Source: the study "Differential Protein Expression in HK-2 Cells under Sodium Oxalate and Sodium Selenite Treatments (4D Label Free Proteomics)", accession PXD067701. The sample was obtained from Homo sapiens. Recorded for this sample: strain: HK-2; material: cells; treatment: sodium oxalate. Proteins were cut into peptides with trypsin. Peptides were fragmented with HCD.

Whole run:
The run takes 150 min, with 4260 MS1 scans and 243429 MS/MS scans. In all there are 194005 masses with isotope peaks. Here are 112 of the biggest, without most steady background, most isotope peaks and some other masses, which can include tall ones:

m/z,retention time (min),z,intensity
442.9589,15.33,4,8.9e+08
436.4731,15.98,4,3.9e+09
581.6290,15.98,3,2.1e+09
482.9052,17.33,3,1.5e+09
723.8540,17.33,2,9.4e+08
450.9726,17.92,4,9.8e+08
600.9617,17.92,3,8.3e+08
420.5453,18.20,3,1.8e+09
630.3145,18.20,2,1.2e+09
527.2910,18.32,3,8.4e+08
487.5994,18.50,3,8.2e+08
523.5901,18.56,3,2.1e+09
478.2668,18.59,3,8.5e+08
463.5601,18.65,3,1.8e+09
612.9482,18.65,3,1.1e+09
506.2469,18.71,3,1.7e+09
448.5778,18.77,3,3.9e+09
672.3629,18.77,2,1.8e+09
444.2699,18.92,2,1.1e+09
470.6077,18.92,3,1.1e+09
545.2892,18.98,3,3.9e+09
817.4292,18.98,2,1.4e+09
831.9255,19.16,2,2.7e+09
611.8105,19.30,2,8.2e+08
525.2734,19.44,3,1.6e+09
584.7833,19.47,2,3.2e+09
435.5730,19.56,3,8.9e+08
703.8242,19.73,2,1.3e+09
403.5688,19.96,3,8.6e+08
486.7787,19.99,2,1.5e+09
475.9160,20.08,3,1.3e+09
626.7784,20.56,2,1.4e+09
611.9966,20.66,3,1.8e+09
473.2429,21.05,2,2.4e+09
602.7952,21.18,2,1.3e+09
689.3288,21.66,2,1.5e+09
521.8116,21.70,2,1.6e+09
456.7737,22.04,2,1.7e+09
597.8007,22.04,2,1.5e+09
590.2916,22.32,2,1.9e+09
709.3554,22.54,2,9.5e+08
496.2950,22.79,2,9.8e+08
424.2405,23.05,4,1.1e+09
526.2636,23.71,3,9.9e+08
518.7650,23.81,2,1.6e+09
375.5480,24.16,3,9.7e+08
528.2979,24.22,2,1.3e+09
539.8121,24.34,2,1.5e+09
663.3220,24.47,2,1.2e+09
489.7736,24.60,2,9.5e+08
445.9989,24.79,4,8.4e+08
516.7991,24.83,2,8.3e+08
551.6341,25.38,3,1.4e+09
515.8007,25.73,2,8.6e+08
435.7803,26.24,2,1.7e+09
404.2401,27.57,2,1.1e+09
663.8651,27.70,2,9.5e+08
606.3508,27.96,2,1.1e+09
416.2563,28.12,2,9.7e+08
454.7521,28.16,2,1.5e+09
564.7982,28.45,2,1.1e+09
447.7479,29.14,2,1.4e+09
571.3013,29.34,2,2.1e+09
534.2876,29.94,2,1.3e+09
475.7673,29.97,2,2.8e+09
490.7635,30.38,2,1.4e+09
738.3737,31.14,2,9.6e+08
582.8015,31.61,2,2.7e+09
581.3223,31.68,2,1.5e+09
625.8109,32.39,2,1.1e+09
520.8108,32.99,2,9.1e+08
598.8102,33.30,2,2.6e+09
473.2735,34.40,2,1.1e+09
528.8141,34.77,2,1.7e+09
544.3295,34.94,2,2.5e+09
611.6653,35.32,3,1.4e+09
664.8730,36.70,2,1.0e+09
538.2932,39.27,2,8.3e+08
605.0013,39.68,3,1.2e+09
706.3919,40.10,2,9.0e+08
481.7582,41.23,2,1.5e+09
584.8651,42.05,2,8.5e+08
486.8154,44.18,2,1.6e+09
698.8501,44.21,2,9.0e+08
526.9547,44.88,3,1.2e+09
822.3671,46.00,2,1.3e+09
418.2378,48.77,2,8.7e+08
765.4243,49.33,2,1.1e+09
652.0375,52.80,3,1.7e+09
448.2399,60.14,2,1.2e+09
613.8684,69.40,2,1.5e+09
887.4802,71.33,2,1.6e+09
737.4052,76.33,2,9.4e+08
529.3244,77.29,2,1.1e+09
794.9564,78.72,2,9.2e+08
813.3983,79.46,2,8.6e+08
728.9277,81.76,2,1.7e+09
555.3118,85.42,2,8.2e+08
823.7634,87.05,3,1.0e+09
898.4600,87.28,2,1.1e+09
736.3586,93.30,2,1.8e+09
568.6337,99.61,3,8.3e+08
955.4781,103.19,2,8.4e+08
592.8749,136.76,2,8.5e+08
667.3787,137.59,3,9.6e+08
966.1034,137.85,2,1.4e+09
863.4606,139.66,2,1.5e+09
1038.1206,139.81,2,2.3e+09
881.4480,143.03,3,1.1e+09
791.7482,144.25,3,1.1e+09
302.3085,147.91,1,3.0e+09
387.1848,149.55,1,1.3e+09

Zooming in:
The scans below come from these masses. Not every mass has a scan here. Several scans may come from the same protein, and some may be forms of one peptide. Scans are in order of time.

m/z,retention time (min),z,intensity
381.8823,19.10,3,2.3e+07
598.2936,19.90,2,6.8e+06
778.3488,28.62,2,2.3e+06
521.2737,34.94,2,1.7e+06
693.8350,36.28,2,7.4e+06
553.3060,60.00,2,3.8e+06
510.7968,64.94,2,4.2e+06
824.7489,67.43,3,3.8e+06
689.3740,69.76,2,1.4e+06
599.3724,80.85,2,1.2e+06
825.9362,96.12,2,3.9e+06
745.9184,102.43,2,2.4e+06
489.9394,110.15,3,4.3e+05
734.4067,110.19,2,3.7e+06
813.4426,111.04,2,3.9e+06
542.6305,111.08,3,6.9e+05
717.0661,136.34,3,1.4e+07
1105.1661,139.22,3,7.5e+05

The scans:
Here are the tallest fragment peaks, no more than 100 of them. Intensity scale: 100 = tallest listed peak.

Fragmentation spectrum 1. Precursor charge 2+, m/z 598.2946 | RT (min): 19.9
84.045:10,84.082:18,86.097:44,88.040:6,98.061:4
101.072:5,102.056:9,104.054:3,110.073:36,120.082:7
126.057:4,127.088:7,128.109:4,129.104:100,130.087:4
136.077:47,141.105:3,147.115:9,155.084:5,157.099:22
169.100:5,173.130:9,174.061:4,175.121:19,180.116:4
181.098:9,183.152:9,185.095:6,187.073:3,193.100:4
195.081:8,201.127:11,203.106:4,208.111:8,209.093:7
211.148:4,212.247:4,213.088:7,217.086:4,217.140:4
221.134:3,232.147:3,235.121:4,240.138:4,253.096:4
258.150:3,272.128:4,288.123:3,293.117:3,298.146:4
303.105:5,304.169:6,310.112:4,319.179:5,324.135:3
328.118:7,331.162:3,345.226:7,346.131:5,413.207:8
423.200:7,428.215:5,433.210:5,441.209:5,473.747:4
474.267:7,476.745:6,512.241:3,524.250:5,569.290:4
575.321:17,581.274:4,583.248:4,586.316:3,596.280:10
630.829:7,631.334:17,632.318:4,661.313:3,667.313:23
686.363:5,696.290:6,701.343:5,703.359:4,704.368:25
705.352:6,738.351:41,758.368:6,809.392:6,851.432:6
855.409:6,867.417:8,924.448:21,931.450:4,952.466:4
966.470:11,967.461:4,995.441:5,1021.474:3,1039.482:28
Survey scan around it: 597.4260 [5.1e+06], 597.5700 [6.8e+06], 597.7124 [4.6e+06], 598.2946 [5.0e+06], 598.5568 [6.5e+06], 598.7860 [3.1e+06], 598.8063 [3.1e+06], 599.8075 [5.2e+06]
Peak identities: y1 at 175.121, y3 at 345.226, y4 at 474.267, y5 at 575.321, y6 at 704.368, y7 at 867.417, y8 at 924.448, y9 at 1039.482, b2 at 157.099, b3 at 272.128, y6-H2O at 686.363, y9-H2O at 1021.474, a2 at 129.104, internal-TEG at 288.123, Imm-E-H2O at 84.045, Imm-L/I at 86.097, Imm-D at 88.040, Imm-E at 102.056, Imm-Y at 136.077
Assignment: GVDGYETEGIR (99%)
Protein: DNA replication licensing factor MCM6 (MCM6, Q14566)

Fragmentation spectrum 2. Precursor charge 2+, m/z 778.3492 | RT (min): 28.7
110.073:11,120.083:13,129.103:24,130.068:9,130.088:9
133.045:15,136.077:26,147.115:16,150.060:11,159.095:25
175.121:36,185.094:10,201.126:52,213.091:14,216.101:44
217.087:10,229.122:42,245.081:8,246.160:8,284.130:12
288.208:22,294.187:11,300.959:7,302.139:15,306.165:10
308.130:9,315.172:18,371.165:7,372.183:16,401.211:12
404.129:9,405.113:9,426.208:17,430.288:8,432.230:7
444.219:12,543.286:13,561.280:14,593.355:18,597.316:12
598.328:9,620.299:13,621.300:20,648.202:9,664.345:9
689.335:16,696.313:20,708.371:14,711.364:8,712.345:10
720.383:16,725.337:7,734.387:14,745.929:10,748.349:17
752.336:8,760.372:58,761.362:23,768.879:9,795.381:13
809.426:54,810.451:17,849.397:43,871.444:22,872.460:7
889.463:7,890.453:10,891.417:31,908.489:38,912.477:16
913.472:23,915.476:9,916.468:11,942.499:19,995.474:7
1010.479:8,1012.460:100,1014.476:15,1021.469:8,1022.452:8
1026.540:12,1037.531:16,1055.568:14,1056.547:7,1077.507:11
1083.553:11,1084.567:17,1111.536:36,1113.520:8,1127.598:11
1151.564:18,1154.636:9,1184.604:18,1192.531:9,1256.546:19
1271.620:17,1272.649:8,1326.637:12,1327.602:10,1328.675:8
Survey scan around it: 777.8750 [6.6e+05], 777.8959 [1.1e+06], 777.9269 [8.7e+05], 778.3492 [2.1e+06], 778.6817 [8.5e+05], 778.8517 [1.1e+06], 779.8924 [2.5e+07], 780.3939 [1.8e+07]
Peak identities: y1 at 175.121, y2 at 246.160, y4 at 430.288, y5 at 593.355, y6 at 708.371, y7 at 809.426, y8 at 908.489, y9 at 1037.531, y10 at 1151.564, b2 at 245.081, b3 at 405.113, b5 at 648.202, a2 at 217.087, Imm-C(cam) at 133.045, Imm-Y at 136.077
Assignment: DEC[Carbamidomethyl]NEVTDYAIAR (90%)
Protein: DNA replication licensing factor MCM6 (MCM6, Q14566)

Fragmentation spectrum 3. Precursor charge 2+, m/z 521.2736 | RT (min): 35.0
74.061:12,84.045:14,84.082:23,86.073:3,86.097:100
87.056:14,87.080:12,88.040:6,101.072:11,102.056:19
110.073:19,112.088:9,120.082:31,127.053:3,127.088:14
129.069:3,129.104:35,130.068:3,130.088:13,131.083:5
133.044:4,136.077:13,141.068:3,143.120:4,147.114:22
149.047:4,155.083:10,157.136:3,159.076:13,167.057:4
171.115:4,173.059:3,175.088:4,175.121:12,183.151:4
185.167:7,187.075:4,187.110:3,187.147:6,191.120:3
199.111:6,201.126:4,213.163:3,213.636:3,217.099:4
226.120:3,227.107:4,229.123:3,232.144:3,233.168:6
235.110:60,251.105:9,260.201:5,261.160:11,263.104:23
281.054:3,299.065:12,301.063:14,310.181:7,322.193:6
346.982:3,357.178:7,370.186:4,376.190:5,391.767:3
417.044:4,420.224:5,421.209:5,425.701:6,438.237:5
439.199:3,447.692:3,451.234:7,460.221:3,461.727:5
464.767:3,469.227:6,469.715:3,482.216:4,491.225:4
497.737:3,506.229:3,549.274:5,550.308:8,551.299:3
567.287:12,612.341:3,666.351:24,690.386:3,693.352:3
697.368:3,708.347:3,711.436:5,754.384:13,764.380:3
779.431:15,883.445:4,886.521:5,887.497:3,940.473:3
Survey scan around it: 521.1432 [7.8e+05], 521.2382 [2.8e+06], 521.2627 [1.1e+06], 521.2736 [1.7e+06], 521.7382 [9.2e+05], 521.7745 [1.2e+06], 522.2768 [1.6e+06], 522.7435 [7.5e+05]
Peak identities: y1 at 147.114, y2 at 310.181, y3 at 438.237, y4 at 567.287, y5 at 666.351, y6 at 779.431, b2 at 263.104, b3 at 376.190, y1-H2O at 129.104, y1-NH3 at 130.088, y3-NH3 at 421.209, y4-H2O at 549.274, a1 at 88.040, a2 at 235.110, internal-VEQ at 357.178, Imm-E-H2O at 84.045, Imm-K-NH3 at 84.082, Imm-L/I at 86.097, Imm-Q at 101.072, Imm-E at 102.056, Imm-F at 120.082, Imm-Y at 136.077
Assignment: DFIVEQYK (99%)
Protein: DNA replication licensing factor MCM6 (MCM6, Q14566)

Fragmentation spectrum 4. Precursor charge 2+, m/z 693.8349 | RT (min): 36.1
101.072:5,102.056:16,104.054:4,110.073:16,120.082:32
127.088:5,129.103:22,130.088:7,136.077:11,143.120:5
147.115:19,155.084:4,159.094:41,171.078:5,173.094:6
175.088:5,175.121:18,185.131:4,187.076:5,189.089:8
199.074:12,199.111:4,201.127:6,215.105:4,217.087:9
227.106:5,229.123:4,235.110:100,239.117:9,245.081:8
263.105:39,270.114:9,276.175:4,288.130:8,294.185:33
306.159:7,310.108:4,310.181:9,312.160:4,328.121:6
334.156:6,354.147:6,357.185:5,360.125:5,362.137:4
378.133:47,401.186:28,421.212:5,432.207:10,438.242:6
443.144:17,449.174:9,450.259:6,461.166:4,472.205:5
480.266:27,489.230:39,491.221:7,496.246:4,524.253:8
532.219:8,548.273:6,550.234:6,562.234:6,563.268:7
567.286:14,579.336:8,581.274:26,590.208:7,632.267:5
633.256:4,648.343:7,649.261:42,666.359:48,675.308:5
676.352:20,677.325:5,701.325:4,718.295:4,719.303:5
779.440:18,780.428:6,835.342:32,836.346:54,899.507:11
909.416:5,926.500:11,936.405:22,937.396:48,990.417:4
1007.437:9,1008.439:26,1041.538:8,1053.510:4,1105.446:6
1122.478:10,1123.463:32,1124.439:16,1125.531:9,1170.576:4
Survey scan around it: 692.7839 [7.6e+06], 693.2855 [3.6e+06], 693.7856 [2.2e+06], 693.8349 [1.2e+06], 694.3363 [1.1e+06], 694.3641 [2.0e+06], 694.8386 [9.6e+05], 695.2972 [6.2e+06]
Against scan 3, the neutral mass is about 345.12 Da heavier. The peaks in common include that scan's y1, y2, y3, y4, y5 and y6.
Peak identities: y1 at 147.115, y2 at 310.181, y3 at 438.242, y4 at 567.286, y5 at 666.359, y6 at 779.440, y7 at 926.500, y8 at 1041.538, y9 at 1170.576, b2 at 217.087, b4 at 461.166, y1-H2O at 129.103, y1-NH3 at 130.088, y3-NH3 at 421.212, y5-H2O at 648.343, b2-H2O at 199.074, b3-H2O at 328.121, b4-H2O at 443.144, b5-H2O at 590.208, a1 at 102.056, a2 at 189.089, Imm-Q at 101.072, Imm-F at 120.082, Imm-Y at 136.077
Assignment: ESEDFIVEQYK (99%)
Protein: DNA replication licensing factor MCM6 (MCM6, Q14566)

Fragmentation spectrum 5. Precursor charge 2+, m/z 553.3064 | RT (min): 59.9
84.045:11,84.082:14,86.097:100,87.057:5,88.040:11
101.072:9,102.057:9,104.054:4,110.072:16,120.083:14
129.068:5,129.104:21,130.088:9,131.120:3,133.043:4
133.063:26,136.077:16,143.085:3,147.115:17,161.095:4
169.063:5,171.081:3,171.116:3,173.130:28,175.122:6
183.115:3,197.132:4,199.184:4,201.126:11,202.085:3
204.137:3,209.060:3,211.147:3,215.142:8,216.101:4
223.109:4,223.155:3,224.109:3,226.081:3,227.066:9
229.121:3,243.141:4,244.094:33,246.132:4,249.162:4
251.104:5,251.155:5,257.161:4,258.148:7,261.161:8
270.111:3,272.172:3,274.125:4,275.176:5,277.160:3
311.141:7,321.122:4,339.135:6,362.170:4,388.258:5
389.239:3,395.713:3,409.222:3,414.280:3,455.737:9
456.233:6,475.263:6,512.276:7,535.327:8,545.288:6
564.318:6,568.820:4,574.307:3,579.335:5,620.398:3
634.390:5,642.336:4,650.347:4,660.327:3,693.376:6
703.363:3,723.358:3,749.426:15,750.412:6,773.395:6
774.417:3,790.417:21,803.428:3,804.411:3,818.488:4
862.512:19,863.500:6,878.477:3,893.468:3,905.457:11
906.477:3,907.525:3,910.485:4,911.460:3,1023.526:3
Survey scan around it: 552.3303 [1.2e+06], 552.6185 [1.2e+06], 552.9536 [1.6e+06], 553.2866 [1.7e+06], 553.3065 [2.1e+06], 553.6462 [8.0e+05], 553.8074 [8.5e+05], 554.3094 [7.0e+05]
Peak identities: y1 at 147.115, y2 at 275.176, y3 at 388.258, y4 at 535.327, y5 at 634.390, y6 at 749.426, y7 at 862.512, b2 at 244.094, y1-H2O at 129.104, y1-NH3 at 130.088, y2-H2O at 257.161, y2-NH3 at 258.148, b2-H2O at 226.081, b2-NH3 at 227.066, a1 at 88.040, a2 at 216.101, internal-LDVF at 475.263, Imm-Q-NH3 at 84.045, Imm-K-NH3 at 84.082, Imm-L/I at 86.097, Imm-Q at 101.072, Imm-F at 120.083
Assignment: DQLDVFLQK (99%)
Protein: RNA-binding protein 27 (RBM27, Q9P2N5) (or a close relative)

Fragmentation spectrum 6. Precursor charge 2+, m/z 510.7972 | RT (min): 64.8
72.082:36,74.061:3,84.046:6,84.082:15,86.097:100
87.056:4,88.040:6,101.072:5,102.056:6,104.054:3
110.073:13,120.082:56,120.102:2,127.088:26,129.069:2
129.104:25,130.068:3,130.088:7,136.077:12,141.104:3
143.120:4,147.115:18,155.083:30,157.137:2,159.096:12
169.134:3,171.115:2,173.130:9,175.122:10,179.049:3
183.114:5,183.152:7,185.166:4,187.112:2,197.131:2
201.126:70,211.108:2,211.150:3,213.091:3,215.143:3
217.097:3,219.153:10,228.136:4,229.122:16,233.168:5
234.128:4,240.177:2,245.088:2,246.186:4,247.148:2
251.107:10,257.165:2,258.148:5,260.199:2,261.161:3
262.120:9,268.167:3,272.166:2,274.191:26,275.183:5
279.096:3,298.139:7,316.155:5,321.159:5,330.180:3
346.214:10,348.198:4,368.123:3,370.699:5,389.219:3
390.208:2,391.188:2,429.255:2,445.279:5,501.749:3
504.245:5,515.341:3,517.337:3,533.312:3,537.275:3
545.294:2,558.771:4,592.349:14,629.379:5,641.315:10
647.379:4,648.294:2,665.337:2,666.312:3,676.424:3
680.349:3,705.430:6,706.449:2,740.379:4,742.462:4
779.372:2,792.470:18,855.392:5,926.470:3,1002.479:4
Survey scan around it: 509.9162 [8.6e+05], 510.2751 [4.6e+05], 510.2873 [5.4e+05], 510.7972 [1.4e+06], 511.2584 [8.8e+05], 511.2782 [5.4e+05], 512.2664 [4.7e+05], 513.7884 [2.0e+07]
Peak identities: y1 at 147.115, y3 at 346.214, y4 at 445.279, y5 at 592.349, y6 at 705.430, y7 at 792.470, b2 at 229.122, b3 at 316.155, y1-H2O at 129.104, y1-NH3 at 130.088, y2-H2O at 257.165, y2-NH3 at 258.148, b2-H2O at 211.108, b3-H2O at 298.139, a1 at 88.040, a2 at 201.126, internal-VA-CO at 143.120, internal-VA at 171.115, internal-FV-CO at 219.153, internal-LF-CO at 233.168, internal-FV at 247.148, internal-LF at 261.161, internal-SLF at 348.198, Imm-V at 72.082, Imm-Q-NH3 at 84.046, Imm-K-NH3 at 84.082, Imm-L/I at 86.097, Imm-Q at 101.072, Imm-F at 120.082
Assignment: DLSLFVAQK (99%)
Protein: Mitochondrial import receptor subunit TOM22 homolog (TOMM22, Q9NS69)

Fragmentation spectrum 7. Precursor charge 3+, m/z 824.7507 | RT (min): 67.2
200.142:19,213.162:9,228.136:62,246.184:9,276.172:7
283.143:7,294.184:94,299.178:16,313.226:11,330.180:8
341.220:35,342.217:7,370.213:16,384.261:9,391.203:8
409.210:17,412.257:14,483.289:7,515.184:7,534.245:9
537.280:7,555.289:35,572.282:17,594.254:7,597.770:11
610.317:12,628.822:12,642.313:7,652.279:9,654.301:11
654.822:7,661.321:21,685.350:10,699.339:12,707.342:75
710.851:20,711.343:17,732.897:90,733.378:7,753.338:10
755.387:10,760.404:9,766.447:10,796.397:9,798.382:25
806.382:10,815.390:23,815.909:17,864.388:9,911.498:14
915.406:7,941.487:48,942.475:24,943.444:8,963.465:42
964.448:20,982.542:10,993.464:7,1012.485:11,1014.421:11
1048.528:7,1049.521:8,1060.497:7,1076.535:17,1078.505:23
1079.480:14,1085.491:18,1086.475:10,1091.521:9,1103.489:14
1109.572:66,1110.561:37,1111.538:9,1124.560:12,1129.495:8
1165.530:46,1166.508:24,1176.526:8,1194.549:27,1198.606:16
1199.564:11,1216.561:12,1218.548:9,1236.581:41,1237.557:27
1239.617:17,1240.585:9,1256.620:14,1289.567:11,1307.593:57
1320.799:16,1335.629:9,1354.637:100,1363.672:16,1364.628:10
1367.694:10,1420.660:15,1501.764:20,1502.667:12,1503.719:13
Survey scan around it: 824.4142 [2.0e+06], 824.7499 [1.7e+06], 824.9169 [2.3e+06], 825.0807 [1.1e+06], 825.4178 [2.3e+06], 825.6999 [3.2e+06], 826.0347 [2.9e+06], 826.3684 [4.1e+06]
Peak identities: y2 at 246.184, y6 at 661.321, y7 at 798.382, y10 at 1109.572, y10 2+ at 555.289, y11 at 1256.620, y11 2+ at 628.822, y12 2+ at 685.350, b2 at 228.136, b3 at 391.203, b5 at 642.313, b6 at 755.387, b7 at 915.406, b9 at 1103.489, b10 at 1216.561, b11 at 1363.672, b18 2+ at 1049.521, y11-NH3 at 1239.617, b9-H2O at 1085.491, b9-NH3 at 1086.475, b10-NH3 at 1199.564, a2 at 200.142
Assignment: NLYHNLC[Carbamidomethyl]TSLFPTIHGNDEVK (99%)
Protein: DNA replication licensing factor MCM6 (MCM6, Q14566)

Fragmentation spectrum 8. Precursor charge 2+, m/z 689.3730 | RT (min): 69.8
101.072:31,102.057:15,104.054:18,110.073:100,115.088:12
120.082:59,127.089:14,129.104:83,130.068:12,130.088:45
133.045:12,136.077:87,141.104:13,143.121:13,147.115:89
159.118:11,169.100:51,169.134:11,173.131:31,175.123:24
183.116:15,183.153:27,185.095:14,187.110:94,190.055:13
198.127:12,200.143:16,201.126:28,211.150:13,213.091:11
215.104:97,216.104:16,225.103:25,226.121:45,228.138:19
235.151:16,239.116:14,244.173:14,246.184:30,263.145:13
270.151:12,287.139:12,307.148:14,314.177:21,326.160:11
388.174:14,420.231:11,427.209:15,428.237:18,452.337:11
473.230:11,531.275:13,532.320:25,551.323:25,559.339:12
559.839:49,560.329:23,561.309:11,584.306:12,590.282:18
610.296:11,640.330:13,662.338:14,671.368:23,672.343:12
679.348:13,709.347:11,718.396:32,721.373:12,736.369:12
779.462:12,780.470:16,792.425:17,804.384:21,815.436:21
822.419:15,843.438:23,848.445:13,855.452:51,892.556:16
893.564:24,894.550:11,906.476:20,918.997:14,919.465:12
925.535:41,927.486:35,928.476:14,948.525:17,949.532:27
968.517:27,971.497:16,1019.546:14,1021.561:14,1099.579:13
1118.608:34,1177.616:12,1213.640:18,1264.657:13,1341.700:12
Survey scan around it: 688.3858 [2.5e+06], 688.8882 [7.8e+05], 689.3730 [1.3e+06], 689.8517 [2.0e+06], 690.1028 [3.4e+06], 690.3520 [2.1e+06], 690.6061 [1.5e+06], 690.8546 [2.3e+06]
Peak identities: y1 at 147.115, y2 at 307.148, y3 at 420.231, y5 at 679.348, y6 at 792.425, y7 at 906.476, y8 at 1019.546, y10 at 1177.616, y11 at 1264.657, b2 at 201.126, y1-H2O at 129.104, y1-NH3 at 130.088, y4-NH3 at 531.275, b2-H2O at 183.116, b3-H2O at 270.151, b11-H2O at 1213.640, a2 at 173.131, Imm-Q at 101.072, Imm-M at 104.054, Imm-C(cam) at 133.045
Assignment: ISSALNLMQIC[Carbamidomethyl]K (90%)
Protein: Ribonuclease P protein subunit p30 (RPP30, P78346)

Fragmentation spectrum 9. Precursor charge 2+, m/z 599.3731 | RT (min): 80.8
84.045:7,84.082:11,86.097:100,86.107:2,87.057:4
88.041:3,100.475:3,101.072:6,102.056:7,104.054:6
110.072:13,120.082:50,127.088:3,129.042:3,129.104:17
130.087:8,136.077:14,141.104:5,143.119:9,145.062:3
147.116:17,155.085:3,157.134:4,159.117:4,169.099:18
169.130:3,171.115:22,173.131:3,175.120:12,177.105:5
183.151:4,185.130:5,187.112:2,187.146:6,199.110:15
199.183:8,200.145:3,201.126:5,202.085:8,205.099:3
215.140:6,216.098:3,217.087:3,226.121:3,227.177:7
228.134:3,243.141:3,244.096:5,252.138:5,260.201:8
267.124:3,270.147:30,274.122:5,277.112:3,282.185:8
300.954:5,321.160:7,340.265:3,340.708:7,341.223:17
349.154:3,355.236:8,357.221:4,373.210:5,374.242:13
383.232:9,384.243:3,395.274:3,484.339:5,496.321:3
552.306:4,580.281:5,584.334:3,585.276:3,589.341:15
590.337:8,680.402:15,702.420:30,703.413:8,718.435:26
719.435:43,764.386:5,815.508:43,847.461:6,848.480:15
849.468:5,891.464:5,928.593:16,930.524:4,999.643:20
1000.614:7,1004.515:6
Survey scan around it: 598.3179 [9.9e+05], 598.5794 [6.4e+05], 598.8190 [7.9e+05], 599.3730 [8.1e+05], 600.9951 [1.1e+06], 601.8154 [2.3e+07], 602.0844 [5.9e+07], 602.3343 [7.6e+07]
Peak identities: y1 at 175.120, y5 at 589.341, y6 at 702.420, y7 at 815.508, y8 at 928.593, y9 at 999.643, b2 at 199.110, b3 at 270.147, b4 at 383.232, b5 at 496.321, b3-H2O at 252.138, a2 at 171.115, a4 at 355.236, internal-PAI at 282.185, internal-ILI at 340.265, Imm-E-H2O at 84.045, Imm-L/I at 86.097, Imm-E at 102.056
Assignment: TPAILISEVVR (99%)
Protein: Huntingtin (HTT, P42858)

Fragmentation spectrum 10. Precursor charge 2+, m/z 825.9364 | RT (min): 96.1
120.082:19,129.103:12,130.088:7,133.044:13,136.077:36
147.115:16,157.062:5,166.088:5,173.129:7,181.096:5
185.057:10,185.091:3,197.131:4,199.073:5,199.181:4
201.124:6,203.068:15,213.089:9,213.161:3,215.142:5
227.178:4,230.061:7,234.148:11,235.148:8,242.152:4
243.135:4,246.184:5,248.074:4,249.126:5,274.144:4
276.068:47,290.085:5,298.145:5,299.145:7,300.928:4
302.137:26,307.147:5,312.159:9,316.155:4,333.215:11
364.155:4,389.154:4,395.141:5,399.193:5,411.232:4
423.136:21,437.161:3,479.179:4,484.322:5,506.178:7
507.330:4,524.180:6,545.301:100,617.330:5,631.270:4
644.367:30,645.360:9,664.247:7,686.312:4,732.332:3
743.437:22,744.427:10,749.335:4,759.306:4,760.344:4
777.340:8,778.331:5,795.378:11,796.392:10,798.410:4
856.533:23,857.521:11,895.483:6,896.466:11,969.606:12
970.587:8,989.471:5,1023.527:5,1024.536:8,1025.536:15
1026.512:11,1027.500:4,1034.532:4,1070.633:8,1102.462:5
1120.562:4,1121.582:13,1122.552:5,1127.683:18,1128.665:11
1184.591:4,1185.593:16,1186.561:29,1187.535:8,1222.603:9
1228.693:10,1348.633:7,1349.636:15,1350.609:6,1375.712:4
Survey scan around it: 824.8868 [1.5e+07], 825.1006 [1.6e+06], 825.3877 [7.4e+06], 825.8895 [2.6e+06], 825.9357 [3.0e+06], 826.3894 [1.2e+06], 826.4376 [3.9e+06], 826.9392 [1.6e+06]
Peak identities: y1 at 147.115, y2 at 234.148, y3 at 333.215, y5 at 545.301, y6 at 644.367, y7 at 743.437, y8 at 856.533, y9 at 969.606, y10 at 1070.633, y11 at 1127.683, b2 at 276.068, b3 at 423.136, b4 at 524.180, y1-H2O at 129.103, y1-NH3 at 130.088, b4-H2O at 506.178, b6-H2O at 664.247, b7-H2O at 777.340, b9-H2O at 989.471, b11-H2O at 1185.593, a1 at 133.044, a2 at 248.074, a3 at 395.141, internal-VP at 197.131, internal-LI-CO at 199.181, internal-PD at 213.089, internal-IV at 213.161, internal-TL at 215.142, internal-LI at 227.178, internal-FT at 249.126, internal-DVS at 302.137, internal-VPD at 312.159, internal-DFT at 364.155, internal-PDVS at 399.193, Imm-F at 120.082
Assignment: C[Carbamidomethyl]DFTGTLIVVPDVSK (99%)
Protein: DNA replication licensing factor MCM6 (MCM6, Q14566)

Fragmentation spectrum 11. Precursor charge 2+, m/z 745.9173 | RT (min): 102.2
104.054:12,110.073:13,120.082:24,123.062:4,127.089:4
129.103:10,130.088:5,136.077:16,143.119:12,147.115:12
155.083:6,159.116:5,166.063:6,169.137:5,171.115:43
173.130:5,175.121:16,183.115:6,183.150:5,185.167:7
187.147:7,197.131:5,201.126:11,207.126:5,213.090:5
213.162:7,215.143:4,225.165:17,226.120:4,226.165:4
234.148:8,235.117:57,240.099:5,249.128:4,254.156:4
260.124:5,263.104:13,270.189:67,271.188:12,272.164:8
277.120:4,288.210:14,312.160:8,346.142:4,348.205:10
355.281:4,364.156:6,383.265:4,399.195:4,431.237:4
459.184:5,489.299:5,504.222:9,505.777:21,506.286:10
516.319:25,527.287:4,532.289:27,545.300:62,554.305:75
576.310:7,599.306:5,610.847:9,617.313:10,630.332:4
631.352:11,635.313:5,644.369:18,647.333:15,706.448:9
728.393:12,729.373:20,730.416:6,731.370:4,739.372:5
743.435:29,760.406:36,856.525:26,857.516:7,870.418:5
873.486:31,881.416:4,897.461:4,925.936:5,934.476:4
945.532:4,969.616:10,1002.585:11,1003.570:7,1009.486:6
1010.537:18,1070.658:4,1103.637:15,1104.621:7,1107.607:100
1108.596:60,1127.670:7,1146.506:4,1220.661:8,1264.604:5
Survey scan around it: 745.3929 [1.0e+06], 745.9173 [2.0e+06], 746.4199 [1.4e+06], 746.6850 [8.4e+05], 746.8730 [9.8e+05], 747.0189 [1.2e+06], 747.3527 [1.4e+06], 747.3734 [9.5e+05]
Relative to scan 10, the neutral mass is about 160.04 Da lighter. The peaks in common include that scan's y1, y2, y5, y6, y7, y8, y9 and y11. Shifted by that mass: that scan's b3 to 263.104 (b2 here).
Peak identities: y1 at 147.115, y2 at 234.148, y5 at 545.300, y6 at 644.369, y7 at 743.435, y8 at 856.525, y9 at 969.616, y10 at 1070.658, y11 at 1127.670, b2 at 263.104, b3 at 364.156, b6 at 635.313, y1-H2O at 129.103, y1-NH3 at 130.088, y5-H2O at 527.287, b3-H2O at 346.142, Imm-F at 120.082
Assignment: DFTGTLIVVPDVSK (99%)
Protein: DNA replication licensing factor MCM6 (MCM6, Q14566)

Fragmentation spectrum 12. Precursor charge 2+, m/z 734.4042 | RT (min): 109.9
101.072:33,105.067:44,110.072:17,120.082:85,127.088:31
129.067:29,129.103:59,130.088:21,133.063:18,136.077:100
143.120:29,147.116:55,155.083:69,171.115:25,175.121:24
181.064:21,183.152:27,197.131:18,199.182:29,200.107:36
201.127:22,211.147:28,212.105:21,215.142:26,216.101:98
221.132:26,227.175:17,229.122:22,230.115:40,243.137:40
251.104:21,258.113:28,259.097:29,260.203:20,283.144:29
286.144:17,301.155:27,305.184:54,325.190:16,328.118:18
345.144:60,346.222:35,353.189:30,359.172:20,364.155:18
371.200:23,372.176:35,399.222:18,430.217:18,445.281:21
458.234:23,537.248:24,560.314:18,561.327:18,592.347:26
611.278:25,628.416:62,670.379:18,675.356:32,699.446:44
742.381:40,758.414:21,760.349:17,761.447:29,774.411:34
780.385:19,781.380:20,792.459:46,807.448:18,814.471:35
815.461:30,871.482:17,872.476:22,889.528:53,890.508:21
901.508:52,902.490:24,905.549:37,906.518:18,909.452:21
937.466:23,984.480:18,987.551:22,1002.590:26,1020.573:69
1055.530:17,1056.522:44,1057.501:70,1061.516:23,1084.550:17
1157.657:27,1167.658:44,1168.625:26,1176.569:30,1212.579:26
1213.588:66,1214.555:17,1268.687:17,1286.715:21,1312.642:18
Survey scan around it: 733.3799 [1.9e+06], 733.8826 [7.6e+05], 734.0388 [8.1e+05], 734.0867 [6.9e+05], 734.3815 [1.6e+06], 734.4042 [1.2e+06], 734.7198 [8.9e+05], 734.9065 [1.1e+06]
Compared with scan 6, the neutral mass is about 447.21 Da heavier. Recurring here: that scan's y1, y4, y5 and y7.
Peak identities: y1 at 147.116, y4 at 445.281, y5 at 592.347, y7 at 792.459, y8 at 905.549, y9 at 1020.573, y10 at 1167.658, y11 at 1268.687, y12 2+ at 670.379, b2 at 129.067, b3 at 200.107, b4 at 301.155, y1-H2O at 129.103, y1-NH3 at 130.088, y9-H2O at 1002.590, b4-H2O at 283.144, b5-H2O at 430.217, a2 at 101.072, Imm-F at 120.082
Assignment: AGATFDLSLFVAQK (99%)
Protein: Mitochondrial import receptor subunit TOM22 homolog (TOMM22, Q9NS69)

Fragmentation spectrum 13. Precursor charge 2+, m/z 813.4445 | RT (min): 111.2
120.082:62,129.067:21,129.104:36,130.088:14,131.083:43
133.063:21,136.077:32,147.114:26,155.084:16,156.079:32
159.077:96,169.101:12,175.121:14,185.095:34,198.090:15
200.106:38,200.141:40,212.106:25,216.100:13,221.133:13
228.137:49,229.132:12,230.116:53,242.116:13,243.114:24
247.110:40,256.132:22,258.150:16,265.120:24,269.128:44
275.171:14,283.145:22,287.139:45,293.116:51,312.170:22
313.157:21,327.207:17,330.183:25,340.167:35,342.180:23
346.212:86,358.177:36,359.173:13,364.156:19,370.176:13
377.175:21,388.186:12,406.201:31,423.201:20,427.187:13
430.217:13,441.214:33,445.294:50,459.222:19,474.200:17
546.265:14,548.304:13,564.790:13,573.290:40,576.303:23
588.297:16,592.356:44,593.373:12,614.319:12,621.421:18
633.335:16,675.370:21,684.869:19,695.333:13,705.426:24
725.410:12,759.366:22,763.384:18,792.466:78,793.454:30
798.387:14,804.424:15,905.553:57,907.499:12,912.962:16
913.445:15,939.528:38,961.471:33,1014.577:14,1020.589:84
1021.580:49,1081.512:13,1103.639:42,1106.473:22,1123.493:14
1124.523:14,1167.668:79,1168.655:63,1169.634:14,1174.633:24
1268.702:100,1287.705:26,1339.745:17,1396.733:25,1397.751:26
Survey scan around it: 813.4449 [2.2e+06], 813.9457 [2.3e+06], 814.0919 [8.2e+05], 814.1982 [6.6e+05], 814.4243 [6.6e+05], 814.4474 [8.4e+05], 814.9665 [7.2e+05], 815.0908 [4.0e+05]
Against scan 12, this peptide measures about 158.08 Da heavier. Shared peaks include that scan's y1, y5, y7, y8, y9, y10 and y11. Shifted by that mass: scan 12's b3 to 358.177 (b5 here).
Peak identities: y1 at 147.114, y2 at 275.171, y3 at 346.212, y5 at 592.356, y6 at 705.426, y7 at 792.466, y8 at 905.553, y9 at 1020.589, y10 at 1167.668, y11 at 1268.702, y12 at 1339.745, y13 at 1396.733, b2 at 159.077, b3 at 230.116, b4 at 287.139, b5 at 358.177, b6 at 459.222, y1-H2O at 129.104, y1-NH3 at 130.088, y2-NH3 at 258.150, y14-H2O 2+ at 725.410, b3-H2O at 212.106, b4-H2O at 269.128, b5-H2O at 340.167, b6-H2O at 441.214, a2 at 131.083, a5 at 330.183, prec-H2O 2+ at 804.424, internal-AAG at 200.106, internal-TFD at 364.156, Imm-F at 120.082
Assignment: SAAGATFDLSLFVAQK (99%)
Protein: Mitochondrial import receptor subunit TOM22 homolog (TOMM22, Q9NS69)

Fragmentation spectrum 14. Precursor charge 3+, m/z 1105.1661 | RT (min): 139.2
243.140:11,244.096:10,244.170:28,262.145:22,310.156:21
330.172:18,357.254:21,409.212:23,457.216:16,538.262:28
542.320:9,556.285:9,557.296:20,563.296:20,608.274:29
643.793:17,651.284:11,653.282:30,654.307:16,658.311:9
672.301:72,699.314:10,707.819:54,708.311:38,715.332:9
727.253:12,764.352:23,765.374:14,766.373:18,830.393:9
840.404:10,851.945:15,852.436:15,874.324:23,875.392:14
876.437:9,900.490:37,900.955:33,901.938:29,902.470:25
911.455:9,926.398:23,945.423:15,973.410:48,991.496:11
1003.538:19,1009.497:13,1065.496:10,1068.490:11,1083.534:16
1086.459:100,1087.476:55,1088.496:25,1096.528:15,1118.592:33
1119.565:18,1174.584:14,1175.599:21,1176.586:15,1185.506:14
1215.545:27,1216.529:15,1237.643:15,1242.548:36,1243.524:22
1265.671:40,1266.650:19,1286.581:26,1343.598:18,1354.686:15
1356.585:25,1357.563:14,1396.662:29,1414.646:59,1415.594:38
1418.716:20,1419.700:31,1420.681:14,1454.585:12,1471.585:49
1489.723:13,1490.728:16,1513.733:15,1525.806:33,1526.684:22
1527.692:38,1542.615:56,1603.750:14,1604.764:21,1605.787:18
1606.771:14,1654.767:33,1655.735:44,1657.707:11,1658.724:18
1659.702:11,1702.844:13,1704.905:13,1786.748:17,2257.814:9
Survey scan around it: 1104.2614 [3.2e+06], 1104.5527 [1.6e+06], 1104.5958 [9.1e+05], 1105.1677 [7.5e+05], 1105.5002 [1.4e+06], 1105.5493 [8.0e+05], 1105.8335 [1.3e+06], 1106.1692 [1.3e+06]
Peak identities: y2 at 262.145, y3 at 409.212, y4 at 538.262, y5 at 653.282, y6 at 766.373, y7 at 926.398, y9 at 1185.506, y11 at 1356.585, y12 at 1471.585, y13 at 1542.615, y14 at 1655.735, y15 at 1786.748, b6 at 727.253, b7 at 874.324, b8 at 973.410, b9 at 1086.459, b10 at 1215.545, b10 2+ at 608.274, b11 at 1286.581, b11 2+ at 643.793, b12 at 1343.598, b12 2+ at 672.301, b13 at 1414.646, b13 2+ at 707.819, b14 at 1527.692, b14 2+ at 764.352, b15 at 1658.724, b27 2+ at 1526.684, y12-NH3 at 1454.585, b9-H2O at 1068.490
Assignment: DEESHEFVIEAGALMLADNGVC[Carbamidomethyl]C[Carbamidomethyl]IDEFDK (99%)
Protein: DNA replication licensing factor MCM6 (MCM6, Q14566)

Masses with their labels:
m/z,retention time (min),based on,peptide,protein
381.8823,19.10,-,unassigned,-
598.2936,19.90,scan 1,GVDGYETEGIR,MCM6
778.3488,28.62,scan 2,DEC[Carbamidomethyl]NEVTDYAIAR,MCM6
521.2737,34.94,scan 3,DFIVEQYK,MCM6
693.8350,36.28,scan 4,ESEDFIVEQYK,MCM6
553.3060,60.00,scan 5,DQLDVFLQK,RBM27 (or a close relative)
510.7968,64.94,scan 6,DLSLFVAQK,TOMM22
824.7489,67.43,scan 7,NLYHNLC[Carbamidomethyl]TSLFPTIHGNDEVK,MCM6
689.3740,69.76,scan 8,ISSALNLMQIC[Carbamidomethyl]K,RPP30
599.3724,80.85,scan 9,TPAILISEVVR,HTT
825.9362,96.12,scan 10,C[Carbamidomethyl]DFTGTLIVVPDVSK,MCM6
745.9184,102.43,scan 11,DFTGTLIVVPDVSK,MCM6
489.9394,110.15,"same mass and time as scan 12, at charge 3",AGATFDLSLFVAQK,TOMM22
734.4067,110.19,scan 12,AGATFDLSLFVAQK,TOMM22
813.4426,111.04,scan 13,SAAGATFDLSLFVAQK,TOMM22
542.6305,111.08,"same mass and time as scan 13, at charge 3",SAAGATFDLSLFVAQK,TOMM22
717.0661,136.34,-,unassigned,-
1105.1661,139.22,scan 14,DEESHEFVIEAGALMLADNGVC[Carbamidomethyl]C[Carbamidomethyl]IDEFDK,MCM6

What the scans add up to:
- Scans 1, 2, 3, 4, 7, 10, 11 and 14: 8 peptides of DNA replication licensing factor MCM6 (MCM6, Q14566). These scans cover residues 242-256, 272-282, 345-365, 436-464, 538-550 and 589-599 of its 821 residues.
- Scans 6, 12 and 13: 3 peptides of Mitochondrial import receptor subunit TOM22 homolog (TOMM22, Q9NS69). These scans cover residues 61-76 of its 142 residues.